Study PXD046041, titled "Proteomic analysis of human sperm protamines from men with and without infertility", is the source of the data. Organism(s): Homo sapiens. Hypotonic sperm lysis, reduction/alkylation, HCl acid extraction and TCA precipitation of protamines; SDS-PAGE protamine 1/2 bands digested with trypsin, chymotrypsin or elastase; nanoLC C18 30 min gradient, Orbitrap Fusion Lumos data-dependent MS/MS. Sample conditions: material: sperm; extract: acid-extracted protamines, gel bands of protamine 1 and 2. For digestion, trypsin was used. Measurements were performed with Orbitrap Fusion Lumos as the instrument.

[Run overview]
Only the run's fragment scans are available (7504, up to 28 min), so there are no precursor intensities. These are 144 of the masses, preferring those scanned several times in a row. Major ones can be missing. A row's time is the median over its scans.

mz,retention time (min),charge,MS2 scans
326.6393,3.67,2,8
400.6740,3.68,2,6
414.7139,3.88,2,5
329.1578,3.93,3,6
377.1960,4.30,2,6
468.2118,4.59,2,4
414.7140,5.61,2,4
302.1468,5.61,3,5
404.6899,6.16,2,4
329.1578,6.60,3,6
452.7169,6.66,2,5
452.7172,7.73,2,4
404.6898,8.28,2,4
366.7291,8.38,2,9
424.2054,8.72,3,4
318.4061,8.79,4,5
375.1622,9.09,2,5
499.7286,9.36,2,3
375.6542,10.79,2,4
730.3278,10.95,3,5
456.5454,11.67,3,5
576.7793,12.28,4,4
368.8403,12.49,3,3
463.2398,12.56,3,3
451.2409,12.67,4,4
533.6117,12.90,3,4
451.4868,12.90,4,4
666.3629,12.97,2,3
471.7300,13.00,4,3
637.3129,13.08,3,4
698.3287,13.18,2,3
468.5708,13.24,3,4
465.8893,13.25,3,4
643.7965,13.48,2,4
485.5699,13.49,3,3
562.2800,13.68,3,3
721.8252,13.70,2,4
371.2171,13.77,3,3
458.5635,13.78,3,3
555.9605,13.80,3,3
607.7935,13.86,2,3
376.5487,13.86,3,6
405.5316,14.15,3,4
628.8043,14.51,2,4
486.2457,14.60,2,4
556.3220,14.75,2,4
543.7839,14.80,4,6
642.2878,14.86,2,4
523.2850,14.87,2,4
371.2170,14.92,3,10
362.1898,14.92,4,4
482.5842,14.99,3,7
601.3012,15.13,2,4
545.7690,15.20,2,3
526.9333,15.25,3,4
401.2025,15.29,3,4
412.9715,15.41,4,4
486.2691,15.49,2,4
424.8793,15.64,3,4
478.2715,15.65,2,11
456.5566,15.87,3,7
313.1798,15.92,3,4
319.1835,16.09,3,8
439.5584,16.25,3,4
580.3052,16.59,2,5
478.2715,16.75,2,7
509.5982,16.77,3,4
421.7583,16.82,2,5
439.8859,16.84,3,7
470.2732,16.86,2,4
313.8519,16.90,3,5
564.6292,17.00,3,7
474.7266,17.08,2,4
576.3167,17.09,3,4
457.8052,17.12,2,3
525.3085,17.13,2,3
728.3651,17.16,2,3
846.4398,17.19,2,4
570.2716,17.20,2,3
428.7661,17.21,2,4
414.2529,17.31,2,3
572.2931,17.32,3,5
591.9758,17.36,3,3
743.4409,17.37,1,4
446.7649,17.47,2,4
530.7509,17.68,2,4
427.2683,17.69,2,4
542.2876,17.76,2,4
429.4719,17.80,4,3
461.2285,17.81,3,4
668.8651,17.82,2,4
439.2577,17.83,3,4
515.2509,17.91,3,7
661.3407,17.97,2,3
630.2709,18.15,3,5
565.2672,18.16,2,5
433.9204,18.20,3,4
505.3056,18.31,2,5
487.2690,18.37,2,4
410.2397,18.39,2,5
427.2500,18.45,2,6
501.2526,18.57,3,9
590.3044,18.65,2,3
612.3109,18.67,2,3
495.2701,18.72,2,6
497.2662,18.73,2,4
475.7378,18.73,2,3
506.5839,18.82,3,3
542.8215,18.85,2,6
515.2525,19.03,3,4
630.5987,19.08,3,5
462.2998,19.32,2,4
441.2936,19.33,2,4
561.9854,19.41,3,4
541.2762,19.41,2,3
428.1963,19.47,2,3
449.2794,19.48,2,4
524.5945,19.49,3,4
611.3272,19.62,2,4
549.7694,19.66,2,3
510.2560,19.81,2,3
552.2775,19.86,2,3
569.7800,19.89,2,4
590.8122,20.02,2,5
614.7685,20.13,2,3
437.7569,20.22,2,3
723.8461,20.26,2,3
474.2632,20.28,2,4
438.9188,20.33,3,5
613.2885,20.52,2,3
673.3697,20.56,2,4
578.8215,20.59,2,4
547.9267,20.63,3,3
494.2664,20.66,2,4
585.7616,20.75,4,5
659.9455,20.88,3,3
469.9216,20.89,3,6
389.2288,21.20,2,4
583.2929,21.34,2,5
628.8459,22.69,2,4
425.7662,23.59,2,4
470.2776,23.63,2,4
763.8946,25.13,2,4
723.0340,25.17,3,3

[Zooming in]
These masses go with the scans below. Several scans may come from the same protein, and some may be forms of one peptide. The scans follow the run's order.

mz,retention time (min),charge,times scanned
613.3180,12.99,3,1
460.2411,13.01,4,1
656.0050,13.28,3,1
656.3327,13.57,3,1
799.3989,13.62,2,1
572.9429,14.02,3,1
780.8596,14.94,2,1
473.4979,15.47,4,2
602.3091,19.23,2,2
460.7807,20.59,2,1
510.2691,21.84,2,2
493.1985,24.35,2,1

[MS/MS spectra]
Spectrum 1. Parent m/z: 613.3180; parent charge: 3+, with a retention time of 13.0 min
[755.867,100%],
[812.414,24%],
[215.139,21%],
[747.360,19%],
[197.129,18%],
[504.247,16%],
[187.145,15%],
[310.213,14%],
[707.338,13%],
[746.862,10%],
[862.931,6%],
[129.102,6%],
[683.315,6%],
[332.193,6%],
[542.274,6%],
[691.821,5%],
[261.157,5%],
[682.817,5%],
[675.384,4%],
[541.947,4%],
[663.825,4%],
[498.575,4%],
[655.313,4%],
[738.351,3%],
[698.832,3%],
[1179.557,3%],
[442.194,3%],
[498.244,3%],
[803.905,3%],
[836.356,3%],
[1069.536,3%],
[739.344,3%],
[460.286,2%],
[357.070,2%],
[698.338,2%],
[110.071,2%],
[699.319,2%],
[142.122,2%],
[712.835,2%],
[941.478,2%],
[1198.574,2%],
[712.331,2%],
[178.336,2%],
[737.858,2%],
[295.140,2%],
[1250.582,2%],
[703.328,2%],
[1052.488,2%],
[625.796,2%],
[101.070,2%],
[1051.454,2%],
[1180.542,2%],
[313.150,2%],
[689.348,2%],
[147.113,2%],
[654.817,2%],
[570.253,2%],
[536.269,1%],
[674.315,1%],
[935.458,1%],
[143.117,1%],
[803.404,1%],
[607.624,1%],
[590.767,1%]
Candidate sequences:
  ITIPSQEQEHSQKANK (secure, 99%)
Fragment annotation:
immonium Q 101.070
immonium H 110.071
y1-H2O 129.102
y1 147.113
a2 187.145
b2-H2O 197.129
b2 215.139
y2 261.157
internal PSQ-H2O 295.140
b3-H2O 310.213
internal PSQ 313.150
y3 332.193
internal PSQE 442.194
y4 460.286
y13(3+) 504.247
internal PSQEQ 570.253
b11(2+) 625.796
y11-H2O(2+) 654.817
y11-NH3(2+) 655.313
y11(2+) 663.825
y6 675.384
y12-H2O(2+) 698.338
y12-NH3(2+) 698.832
y12(2+) 707.338
y13-H2O(2+) 746.862
y13-NH3(2+) 747.360
y13(2+) 755.867
y14-H2O(2+) 803.404
y14-NH3(2+) 803.905
y14(2+) 812.414
y15(2+) 862.931
y8 941.478
y9 1069.536
y10 1198.574
b11 1250.582

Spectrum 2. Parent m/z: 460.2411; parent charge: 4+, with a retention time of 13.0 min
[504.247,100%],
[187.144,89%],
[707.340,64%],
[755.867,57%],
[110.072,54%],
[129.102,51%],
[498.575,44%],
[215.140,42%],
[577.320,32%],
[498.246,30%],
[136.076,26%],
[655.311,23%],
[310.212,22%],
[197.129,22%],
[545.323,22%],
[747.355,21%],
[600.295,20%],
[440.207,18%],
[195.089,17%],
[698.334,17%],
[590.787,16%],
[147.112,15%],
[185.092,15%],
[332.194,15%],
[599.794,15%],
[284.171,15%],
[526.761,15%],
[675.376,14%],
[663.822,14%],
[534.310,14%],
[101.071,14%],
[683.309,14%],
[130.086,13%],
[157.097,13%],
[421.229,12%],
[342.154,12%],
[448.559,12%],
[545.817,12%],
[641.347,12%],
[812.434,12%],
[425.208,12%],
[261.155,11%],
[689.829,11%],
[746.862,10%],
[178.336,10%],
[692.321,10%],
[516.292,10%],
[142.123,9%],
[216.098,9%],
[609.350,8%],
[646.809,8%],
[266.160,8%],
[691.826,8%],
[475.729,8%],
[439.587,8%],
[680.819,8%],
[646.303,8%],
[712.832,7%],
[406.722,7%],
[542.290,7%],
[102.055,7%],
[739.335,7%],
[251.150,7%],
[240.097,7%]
The same neutral mass as scan 1, at another charge and at about the same time. The peaks in common include scan 1's y1, y2, y3, y6, y11(2+), y12(2+), y13(2+) and y13(3+).
Candidate sequences:
  ITIPSQEQEHSQKANK (secure, 99%)
Fragment annotation:
immonium Q 101.071
immonium E 102.055
immonium H 110.072
y1-H2O 129.102
y1-NH3 130.086
y1 147.112
internal PS-CO 157.097
internal PS 185.092
a2 187.144
b2-H2O 197.129
b2 215.140
internal SQ 216.098
y2 261.155
b3-H2O 310.212
y3 332.194
y7(2+) 406.722
y13(3+) 504.247
y9-NH3(2+) 526.761
y10-H2O(2+) 590.787
y10(2+) 599.794
y10(2+)+i 600.295
y11-NH3(2+) 655.311
y11(2+) 663.822
y6 675.376
b12-H2O(2+) 680.819
b12(2+) 689.829
y12-H2O(2+) 698.334
y12(2+) 707.340
y13-H2O(2+) 746.862
y13-NH3(2+) 747.355
y13(2+) 755.867
y7 812.434

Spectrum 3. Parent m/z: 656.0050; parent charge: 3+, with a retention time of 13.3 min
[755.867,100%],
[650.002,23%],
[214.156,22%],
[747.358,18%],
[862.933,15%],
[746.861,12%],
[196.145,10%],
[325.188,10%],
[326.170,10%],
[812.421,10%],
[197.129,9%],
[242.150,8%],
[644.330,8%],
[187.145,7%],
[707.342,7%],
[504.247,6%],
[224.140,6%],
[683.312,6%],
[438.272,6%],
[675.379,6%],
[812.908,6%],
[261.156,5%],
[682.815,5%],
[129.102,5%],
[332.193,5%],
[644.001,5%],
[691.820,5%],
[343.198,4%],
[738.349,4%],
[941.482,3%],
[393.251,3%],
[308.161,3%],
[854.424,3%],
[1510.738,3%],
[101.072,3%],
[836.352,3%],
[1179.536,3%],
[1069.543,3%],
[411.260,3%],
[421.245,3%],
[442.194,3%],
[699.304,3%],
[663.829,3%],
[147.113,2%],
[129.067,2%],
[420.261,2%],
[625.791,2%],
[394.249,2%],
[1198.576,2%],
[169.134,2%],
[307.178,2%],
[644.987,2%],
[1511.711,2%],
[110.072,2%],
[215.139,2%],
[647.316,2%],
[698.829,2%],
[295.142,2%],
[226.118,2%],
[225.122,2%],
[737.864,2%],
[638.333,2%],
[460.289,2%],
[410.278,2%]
Against scan 2, the neutral mass is about 128.06 Da heavier. Shared peaks include scan 2's y1, y2, y3, y6, y11(2+), y12(2+) and y13(2+). Moved by the same mass: scan 2's b2 to 343.198 (b3 here).
Candidate sequences:
  QITIPSQEQEHSQKANK (secure, 99%)
Fragment annotation:
a1 101.072
immonium H 110.072
y1-H2O 129.102
y1 147.113
internal IT-CO 187.145
internal IT-H2O 197.129
a2 214.156
internal IT 215.139
b2-H2O 224.140
b2-NH3 225.122
b2 242.150
y2 261.156
b3-H2O 325.188
b3-NH3 326.170
y3 332.193
b3 343.198
b4-H2O 438.272
internal PSQE 442.194
y4 460.289
prec-H2O(3+) 650.002
y11(2+) 663.829
y6 675.379
y12-NH3(2+) 698.829
y12(2+) 707.342
y13-H2O(2+) 746.861
y13-NH3(2+) 747.358
y13(2+) 755.867
y15-NH3(2+) 854.424
y15(2+) 862.933
y8 941.482
y9 1069.543
y10 1198.576
y13 1510.738

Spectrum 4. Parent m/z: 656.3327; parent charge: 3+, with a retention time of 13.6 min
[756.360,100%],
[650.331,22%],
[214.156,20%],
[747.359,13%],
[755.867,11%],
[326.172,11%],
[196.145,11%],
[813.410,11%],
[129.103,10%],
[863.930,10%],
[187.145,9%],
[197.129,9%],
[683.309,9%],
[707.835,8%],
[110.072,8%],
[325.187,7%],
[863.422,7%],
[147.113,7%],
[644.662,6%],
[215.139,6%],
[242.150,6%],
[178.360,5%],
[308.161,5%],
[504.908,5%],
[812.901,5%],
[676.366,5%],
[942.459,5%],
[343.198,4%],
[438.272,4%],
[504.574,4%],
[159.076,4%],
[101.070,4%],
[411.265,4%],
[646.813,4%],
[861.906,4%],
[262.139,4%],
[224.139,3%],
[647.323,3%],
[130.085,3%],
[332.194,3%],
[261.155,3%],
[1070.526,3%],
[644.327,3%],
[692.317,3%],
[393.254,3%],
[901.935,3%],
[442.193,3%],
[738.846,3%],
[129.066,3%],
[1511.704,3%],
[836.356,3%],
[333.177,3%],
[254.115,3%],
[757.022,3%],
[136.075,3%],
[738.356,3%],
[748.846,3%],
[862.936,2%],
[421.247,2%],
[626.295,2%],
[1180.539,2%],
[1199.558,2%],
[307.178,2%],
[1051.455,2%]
Compared with scan 3, the neutral mass is about 0.98 Da heavier. Recurring here: scan 3's b2, b3 and y1. Moved by the same mass: scan 3's y2 to 262.139, y3 to 333.177, y6 to 676.366, y8 to 942.459, y9 to 1070.526.
Candidate sequences:
  QITIPSQEQEHSQKAN[Deamidated]K (favoured, 65%)
  QITIPSQEQEHSQ[Deamidated]KANK (outside chance, 30%)
Fragment annotation, assuming the first:
a1 101.070
immonium H 110.072
y1-H2O 129.103
y1-NH3 130.085
y1 147.113
internal IT-CO 187.145
internal IT-H2O 197.129
a2 214.156
internal IT 215.139
b2-H2O 224.139
b2 242.150
y2 262.139
b3-H2O 325.187
b3-NH3 326.172
y3 333.177
b3 343.198
b4-H2O 438.272
internal PSQE 442.193
prec-H2O(3+) 650.331
y6 676.366
y12(2+) 707.835
y13-H2O(2+) 747.359
y13(2+) 756.360
y14(2+) 812.901
y7 813.410
y15(2+) 863.422
y15(2+)+i 863.930
b16-H2O(2+) 901.935
y8 942.459
y9 1070.526
y10 1199.558
y13 1511.704

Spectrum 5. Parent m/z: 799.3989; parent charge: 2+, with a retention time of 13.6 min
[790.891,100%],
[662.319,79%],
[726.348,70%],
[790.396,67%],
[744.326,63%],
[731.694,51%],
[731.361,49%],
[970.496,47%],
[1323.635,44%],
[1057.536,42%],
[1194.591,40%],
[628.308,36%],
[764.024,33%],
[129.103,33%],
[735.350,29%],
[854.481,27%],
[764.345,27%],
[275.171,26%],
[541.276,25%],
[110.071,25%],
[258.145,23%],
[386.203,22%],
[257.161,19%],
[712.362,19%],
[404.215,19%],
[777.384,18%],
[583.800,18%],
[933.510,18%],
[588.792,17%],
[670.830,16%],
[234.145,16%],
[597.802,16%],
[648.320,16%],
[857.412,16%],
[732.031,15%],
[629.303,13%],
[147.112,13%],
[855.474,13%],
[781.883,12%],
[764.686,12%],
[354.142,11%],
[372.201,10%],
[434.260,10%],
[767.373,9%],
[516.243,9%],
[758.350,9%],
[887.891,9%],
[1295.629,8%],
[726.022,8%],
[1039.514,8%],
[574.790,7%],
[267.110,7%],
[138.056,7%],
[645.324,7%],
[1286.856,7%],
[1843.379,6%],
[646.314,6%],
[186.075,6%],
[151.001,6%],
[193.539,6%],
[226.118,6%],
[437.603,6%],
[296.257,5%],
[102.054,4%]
Candidate sequences:
  TNREQDLLSHEQK (secure, 99%)
Fragment annotation:
immonium E 102.054
immonium H 110.071
y1-H2O 129.103
y1 147.112
y2-H2O 257.161
y2-NH3 258.145
internal HE 267.110
y2 275.171
internal SHE 354.142
b3 372.201
y3-H2O 386.203
y3 404.215
y4 541.276
b10-H2O(2+) 588.792
b10(2+) 597.802
y5 628.308
b5 629.303
b11(2+) 662.319
b12(2+) 726.348
b6 744.326
prec-H2O(2+) 790.396
prec-NH3(2+) 790.891
y7 854.481
b7 857.412
b8 970.496
b9-H2O 1039.514
b9 1057.536
b10 1194.591
b11 1323.635

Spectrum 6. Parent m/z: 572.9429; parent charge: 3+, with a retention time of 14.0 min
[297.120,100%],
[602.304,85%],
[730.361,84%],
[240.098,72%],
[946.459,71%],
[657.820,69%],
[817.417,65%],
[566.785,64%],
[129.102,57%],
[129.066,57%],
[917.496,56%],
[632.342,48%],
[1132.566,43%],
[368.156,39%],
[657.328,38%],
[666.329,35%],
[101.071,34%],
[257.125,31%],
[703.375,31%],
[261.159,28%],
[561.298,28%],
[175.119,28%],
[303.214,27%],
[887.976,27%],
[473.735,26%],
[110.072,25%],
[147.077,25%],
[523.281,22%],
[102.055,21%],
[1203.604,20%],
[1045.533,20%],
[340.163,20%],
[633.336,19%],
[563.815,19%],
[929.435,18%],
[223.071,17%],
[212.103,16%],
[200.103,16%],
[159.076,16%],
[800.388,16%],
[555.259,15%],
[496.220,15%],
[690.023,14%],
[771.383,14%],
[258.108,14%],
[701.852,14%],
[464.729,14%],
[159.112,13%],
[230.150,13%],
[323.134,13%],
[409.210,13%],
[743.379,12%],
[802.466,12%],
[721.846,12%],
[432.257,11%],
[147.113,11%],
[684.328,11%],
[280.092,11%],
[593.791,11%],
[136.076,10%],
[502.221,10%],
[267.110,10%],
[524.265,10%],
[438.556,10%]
Candidate sequences:
  EQGAQASVENAAEEKR (secure, 99%)
Fragment annotation:
immonium Q 101.071
a1 102.055
internal GA 129.066
internal AS 159.076
y1 175.119
internal AQ 200.103
b2-H2O 240.098
internal QGA 257.125
b2 258.108
b3-H2O 297.120
y2 303.214
b4-H2O 368.156
y7(2+) 409.210
y3 432.257
y8-H2O(2+) 464.729
y8(2+) 473.735
b5-H2O 496.220
y4 561.298
y10(2+) 566.785
y11-NH3(2+) 593.791
y11(2+) 602.304
y5 632.342
y12-H2O(2+) 657.328
y12-NH3(2+) 657.820
y12(2+) 666.329
y13(2+) 701.852
y6 703.375
y14-NH3(2+) 721.846
y14(2+) 730.361
y7-NH3 800.388
y7 817.417
y8-NH3 929.435
y8 946.459
y9 1045.533
y10 1132.566
y11 1203.604

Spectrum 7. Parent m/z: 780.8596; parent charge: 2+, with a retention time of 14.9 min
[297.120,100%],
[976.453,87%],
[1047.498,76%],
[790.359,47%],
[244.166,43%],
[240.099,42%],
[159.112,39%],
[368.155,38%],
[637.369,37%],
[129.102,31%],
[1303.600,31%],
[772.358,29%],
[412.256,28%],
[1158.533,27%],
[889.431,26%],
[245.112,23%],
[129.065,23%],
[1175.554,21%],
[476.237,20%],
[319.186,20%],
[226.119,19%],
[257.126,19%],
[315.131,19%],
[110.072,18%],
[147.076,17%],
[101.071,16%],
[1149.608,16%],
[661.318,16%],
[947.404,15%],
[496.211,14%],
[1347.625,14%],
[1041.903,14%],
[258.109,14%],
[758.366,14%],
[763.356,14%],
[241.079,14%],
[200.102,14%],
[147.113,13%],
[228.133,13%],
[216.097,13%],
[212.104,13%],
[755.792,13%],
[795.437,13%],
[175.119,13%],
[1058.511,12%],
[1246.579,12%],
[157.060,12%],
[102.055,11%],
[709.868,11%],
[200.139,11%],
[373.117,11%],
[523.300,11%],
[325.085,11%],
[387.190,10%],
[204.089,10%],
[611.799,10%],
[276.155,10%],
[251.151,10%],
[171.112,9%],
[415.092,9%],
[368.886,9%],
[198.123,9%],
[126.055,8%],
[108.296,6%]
Relative to scan 6, this peptide measures about 156.10 Da lighter. The peaks in common include that scan's b2. Moved by the same mass: scan 6's y2 to 147.113 (y1 here), y3 to 276.155 (y2 here), y5 to 476.237 (y4 here), y7 to 661.318 (y6 here), y8 to 790.359 (y7 here).
Candidate sequences:
  EQGAQASVENAAEEK (secure, 99%)
Fragment annotation:
immonium Q 101.071
a1 102.055
internal GA 129.065
y1-H2O 129.102
y1 147.113
internal AQ 200.102
b2-H2O 240.099
b2-NH3 241.079
internal QGA 257.126
b2 258.109
y2 276.155
b3-H2O 297.120
b3 315.131
b4-H2O 368.155
y3-H2O 387.190
y4 476.237
b5-H2O 496.211
y6 661.318
prec-NH3(2+) 772.358
y7 790.359
y8 889.431
y9 976.453
y10 1047.498
y11-NH3 1158.533
y11 1175.554
y12 1246.579
y13 1303.600

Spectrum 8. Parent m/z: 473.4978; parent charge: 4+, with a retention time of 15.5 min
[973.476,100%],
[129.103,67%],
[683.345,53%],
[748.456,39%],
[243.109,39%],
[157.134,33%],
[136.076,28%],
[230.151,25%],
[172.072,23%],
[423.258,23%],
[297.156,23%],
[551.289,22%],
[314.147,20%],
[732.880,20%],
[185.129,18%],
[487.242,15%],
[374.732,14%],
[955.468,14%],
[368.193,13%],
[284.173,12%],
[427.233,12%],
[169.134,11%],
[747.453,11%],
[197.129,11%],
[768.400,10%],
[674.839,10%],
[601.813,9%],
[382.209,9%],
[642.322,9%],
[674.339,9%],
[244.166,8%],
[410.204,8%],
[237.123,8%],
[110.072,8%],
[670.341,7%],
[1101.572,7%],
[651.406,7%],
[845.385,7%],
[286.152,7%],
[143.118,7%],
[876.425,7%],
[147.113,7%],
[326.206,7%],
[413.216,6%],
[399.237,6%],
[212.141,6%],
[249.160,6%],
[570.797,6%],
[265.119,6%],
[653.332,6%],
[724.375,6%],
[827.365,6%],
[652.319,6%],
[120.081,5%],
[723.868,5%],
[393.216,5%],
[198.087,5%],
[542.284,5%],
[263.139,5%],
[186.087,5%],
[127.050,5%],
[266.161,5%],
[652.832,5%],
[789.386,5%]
Candidate sequences:
  LAGNAVYTKPSFTQEHK (secure, 99%)
Fragment annotation:
immonium H 110.072
immonium F 120.081
y1-H2O 129.103
immonium Y 136.076
y1 147.113
a2 157.134
internal GN 172.072
b2 185.129
internal NA 186.087
internal TK-H2O 212.141
internal TK 230.151
internal YT-CO 237.123
internal AGN 243.109
internal VY 263.139
internal YT 265.119
y2-H2O 266.161
y2 284.173
internal AGNA 314.147
internal YTK 393.216
a5 399.237
b5-NH3 410.204
y3 413.216
b5 427.233
y8(2+) 487.242
y9-H2O(2+) 542.284
y9(2+) 551.289
y10(2+) 601.813
y5 642.322
y11-H2O(2+) 674.339
y11-H2O(2+)+i 674.839
y11(2+) 683.345
y12-H2O(2+) 723.868
y12-H2O(2+)+i 724.375
y12(2+) 732.880
y13(2+) 768.400
y6 789.386
y7 876.425
y8-H2O 955.468
y8 973.476
y9 1101.572

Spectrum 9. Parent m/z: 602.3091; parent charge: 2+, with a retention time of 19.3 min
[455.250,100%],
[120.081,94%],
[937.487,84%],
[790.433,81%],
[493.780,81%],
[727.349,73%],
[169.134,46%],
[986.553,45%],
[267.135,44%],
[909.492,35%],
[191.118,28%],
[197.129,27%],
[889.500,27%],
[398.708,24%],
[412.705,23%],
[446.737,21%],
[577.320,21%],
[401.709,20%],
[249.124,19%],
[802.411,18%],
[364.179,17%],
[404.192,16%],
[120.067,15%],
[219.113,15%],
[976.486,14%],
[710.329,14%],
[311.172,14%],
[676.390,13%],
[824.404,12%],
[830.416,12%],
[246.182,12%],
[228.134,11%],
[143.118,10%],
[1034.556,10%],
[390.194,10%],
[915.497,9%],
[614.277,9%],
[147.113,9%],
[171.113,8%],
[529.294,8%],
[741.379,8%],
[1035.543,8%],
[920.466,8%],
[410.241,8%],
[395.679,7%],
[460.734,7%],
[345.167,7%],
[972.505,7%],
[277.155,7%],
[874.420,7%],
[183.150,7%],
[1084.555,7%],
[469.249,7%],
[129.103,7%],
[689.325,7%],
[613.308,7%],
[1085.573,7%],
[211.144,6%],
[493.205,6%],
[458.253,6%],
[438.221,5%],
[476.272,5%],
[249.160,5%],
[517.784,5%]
Candidate sequences:
  LNNDRNPLFT (secure, 98%)
Fragment annotation:
y1 120.067
immonium F 120.081
b2 228.134
y2-H2O 249.124
y2 267.135
b6(2+) 364.179
b7-NH3(2+) 404.192
b7(2+) 412.705
b8-NH3(2+) 460.734
b8(2+) 469.249
b5 613.308
b6-NH3 710.329
b6 727.349
b7 824.404
a8 909.492
b8-NH3 920.466
b8 937.487
y8 976.486
b9 1084.555

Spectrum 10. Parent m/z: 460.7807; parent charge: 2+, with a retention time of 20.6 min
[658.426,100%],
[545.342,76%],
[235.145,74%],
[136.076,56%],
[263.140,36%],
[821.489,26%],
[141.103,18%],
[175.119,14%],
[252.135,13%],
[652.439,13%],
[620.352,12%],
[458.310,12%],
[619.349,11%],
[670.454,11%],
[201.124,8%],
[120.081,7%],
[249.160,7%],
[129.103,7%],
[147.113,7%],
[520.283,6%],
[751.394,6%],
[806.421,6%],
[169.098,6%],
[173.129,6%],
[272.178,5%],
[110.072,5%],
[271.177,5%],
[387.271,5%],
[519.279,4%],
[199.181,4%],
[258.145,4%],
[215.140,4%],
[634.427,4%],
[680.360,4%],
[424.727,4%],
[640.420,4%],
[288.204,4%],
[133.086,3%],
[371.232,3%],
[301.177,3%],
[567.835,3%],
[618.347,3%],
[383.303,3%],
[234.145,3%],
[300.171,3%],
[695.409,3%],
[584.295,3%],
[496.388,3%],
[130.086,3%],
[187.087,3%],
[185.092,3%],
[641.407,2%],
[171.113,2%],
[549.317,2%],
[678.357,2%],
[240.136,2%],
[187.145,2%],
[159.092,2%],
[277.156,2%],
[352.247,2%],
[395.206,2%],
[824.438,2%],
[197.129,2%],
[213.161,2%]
Candidate sequences:
  VYISAVLR (secure, 99%)
Fragment annotation:
immonium Y 136.076
internal AV 171.113
internal IS-CO 173.129
y1 175.119
internal IS 201.124
internal VL 213.161
a2 235.145
internal SAV-H2O 240.136
internal YI-CO 249.160
internal SAV 258.145
b2 263.140
y2-NH3 271.177
internal YI 277.156
y2 288.204
internal ISAV 371.232
y3 387.271
y4 458.310
y5 545.342
y6-H2O 640.420
y6 658.426
y7 821.489

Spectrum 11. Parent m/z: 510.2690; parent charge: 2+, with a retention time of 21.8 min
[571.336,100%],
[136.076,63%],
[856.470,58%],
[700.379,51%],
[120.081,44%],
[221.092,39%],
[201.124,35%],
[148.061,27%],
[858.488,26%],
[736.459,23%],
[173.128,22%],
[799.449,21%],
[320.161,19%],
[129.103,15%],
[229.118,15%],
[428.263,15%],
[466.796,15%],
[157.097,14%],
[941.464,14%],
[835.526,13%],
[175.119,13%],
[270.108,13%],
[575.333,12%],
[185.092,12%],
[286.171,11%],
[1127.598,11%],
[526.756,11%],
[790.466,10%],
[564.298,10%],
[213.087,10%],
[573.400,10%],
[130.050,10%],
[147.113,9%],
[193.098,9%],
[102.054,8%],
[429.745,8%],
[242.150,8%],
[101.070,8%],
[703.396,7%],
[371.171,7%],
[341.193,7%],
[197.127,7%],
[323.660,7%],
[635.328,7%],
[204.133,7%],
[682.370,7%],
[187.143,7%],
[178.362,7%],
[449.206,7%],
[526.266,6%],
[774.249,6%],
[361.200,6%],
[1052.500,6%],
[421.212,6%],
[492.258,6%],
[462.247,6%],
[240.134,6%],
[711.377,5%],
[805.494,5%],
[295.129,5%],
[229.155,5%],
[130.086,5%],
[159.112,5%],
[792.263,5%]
Candidate sequences:
  YGVEPLWR (secure, 99%)
Fragment annotation:
immonium E 102.054
internal GV-CO 129.103
immonium Y 136.076
internal GV 157.097
y1 175.119
a2 193.098
internal VE-CO 201.124
b2 221.092
internal VE 229.118
y4(2+) 286.171
b3 320.161
y2 361.200
a4 421.212
b4 449.206
internal EPLW 526.266
y4 571.336
y5-H2O 682.370
y5 700.379
y6 799.449
y7 856.470

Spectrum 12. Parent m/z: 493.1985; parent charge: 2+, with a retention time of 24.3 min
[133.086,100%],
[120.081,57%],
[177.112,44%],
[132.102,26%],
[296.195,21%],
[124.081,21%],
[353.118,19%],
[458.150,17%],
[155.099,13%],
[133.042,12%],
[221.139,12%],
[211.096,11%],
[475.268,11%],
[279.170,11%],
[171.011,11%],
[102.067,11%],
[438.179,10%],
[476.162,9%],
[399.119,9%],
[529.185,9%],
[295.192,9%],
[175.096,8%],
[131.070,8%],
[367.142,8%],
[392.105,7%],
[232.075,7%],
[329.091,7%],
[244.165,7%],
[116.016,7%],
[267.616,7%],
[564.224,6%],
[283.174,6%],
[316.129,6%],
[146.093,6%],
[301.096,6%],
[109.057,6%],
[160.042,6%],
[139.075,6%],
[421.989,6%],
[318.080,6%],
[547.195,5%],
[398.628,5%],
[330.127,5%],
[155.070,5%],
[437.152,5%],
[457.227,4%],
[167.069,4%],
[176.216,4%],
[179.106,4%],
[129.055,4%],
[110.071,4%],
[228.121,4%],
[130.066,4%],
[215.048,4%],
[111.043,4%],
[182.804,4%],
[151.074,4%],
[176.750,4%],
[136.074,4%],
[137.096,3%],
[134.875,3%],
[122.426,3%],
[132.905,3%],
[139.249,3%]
Candidate sequences:
  EWC[Carbamidomethyl]AC[Carbamidomethyl]FL (probable, 95%)
Fragment annotation:
immonium F 120.081
y1 132.102
immonium C(cam) 133.042
y2 279.170
b2 316.129
internal C[Carbamidomethyl]AC[Carbamidomethyl] 392.105
b3-H2O 458.150
b3 476.162
b4-H2O 529.185
b4 547.195

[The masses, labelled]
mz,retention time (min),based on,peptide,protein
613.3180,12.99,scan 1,ITIPSQEQEHSQKANK,SEMG1
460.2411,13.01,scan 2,ITIPSQEQEHSQKANK,SEMG1
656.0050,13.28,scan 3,QITIPSQEQEHSQKANK,SEMG1
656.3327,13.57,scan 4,QITIPSQEQEHSQKAN[Deamidated]K (site uncertain),SEMG1
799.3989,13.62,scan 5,TNREQDLLSHEQK,SEMG1
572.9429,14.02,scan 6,EQGAQASVENAAEEKR,LRRC37A (or a close relative)
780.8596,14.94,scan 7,EQGAQASVENAAEEK,LRRC37A (or a close relative)
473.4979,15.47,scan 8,LAGNAVYTKPSFTQEHK,LRRC37A (or a close relative)
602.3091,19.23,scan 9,LNNDRNPLFT,SEMG1
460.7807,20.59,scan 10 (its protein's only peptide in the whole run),VYISAVLR,PFN3 (rests on one peptide)
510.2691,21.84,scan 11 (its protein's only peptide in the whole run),YGVEPLWR,TEKTIP1 (rests on one peptide)
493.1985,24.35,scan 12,EWC[Carbamidomethyl]AC[Carbamidomethyl]FL,BANF2

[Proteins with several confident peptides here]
- Scans 1, 2, 3, 4, 5 and 9: 4 peptides of Semenogelin-1 (SEMG1, P04279). These scans cover residues 329-345, 411-423 and 453-462 of its 462 residues.
- Scans 6, 7 and 8: 3 peptides of Leucine-rich repeat-containing protein 37A (LRRC37A, A6NMS7). These scans cover residues 1190-1205 and 1226-1242 of its 1700 residues. Each could also come from a close relative.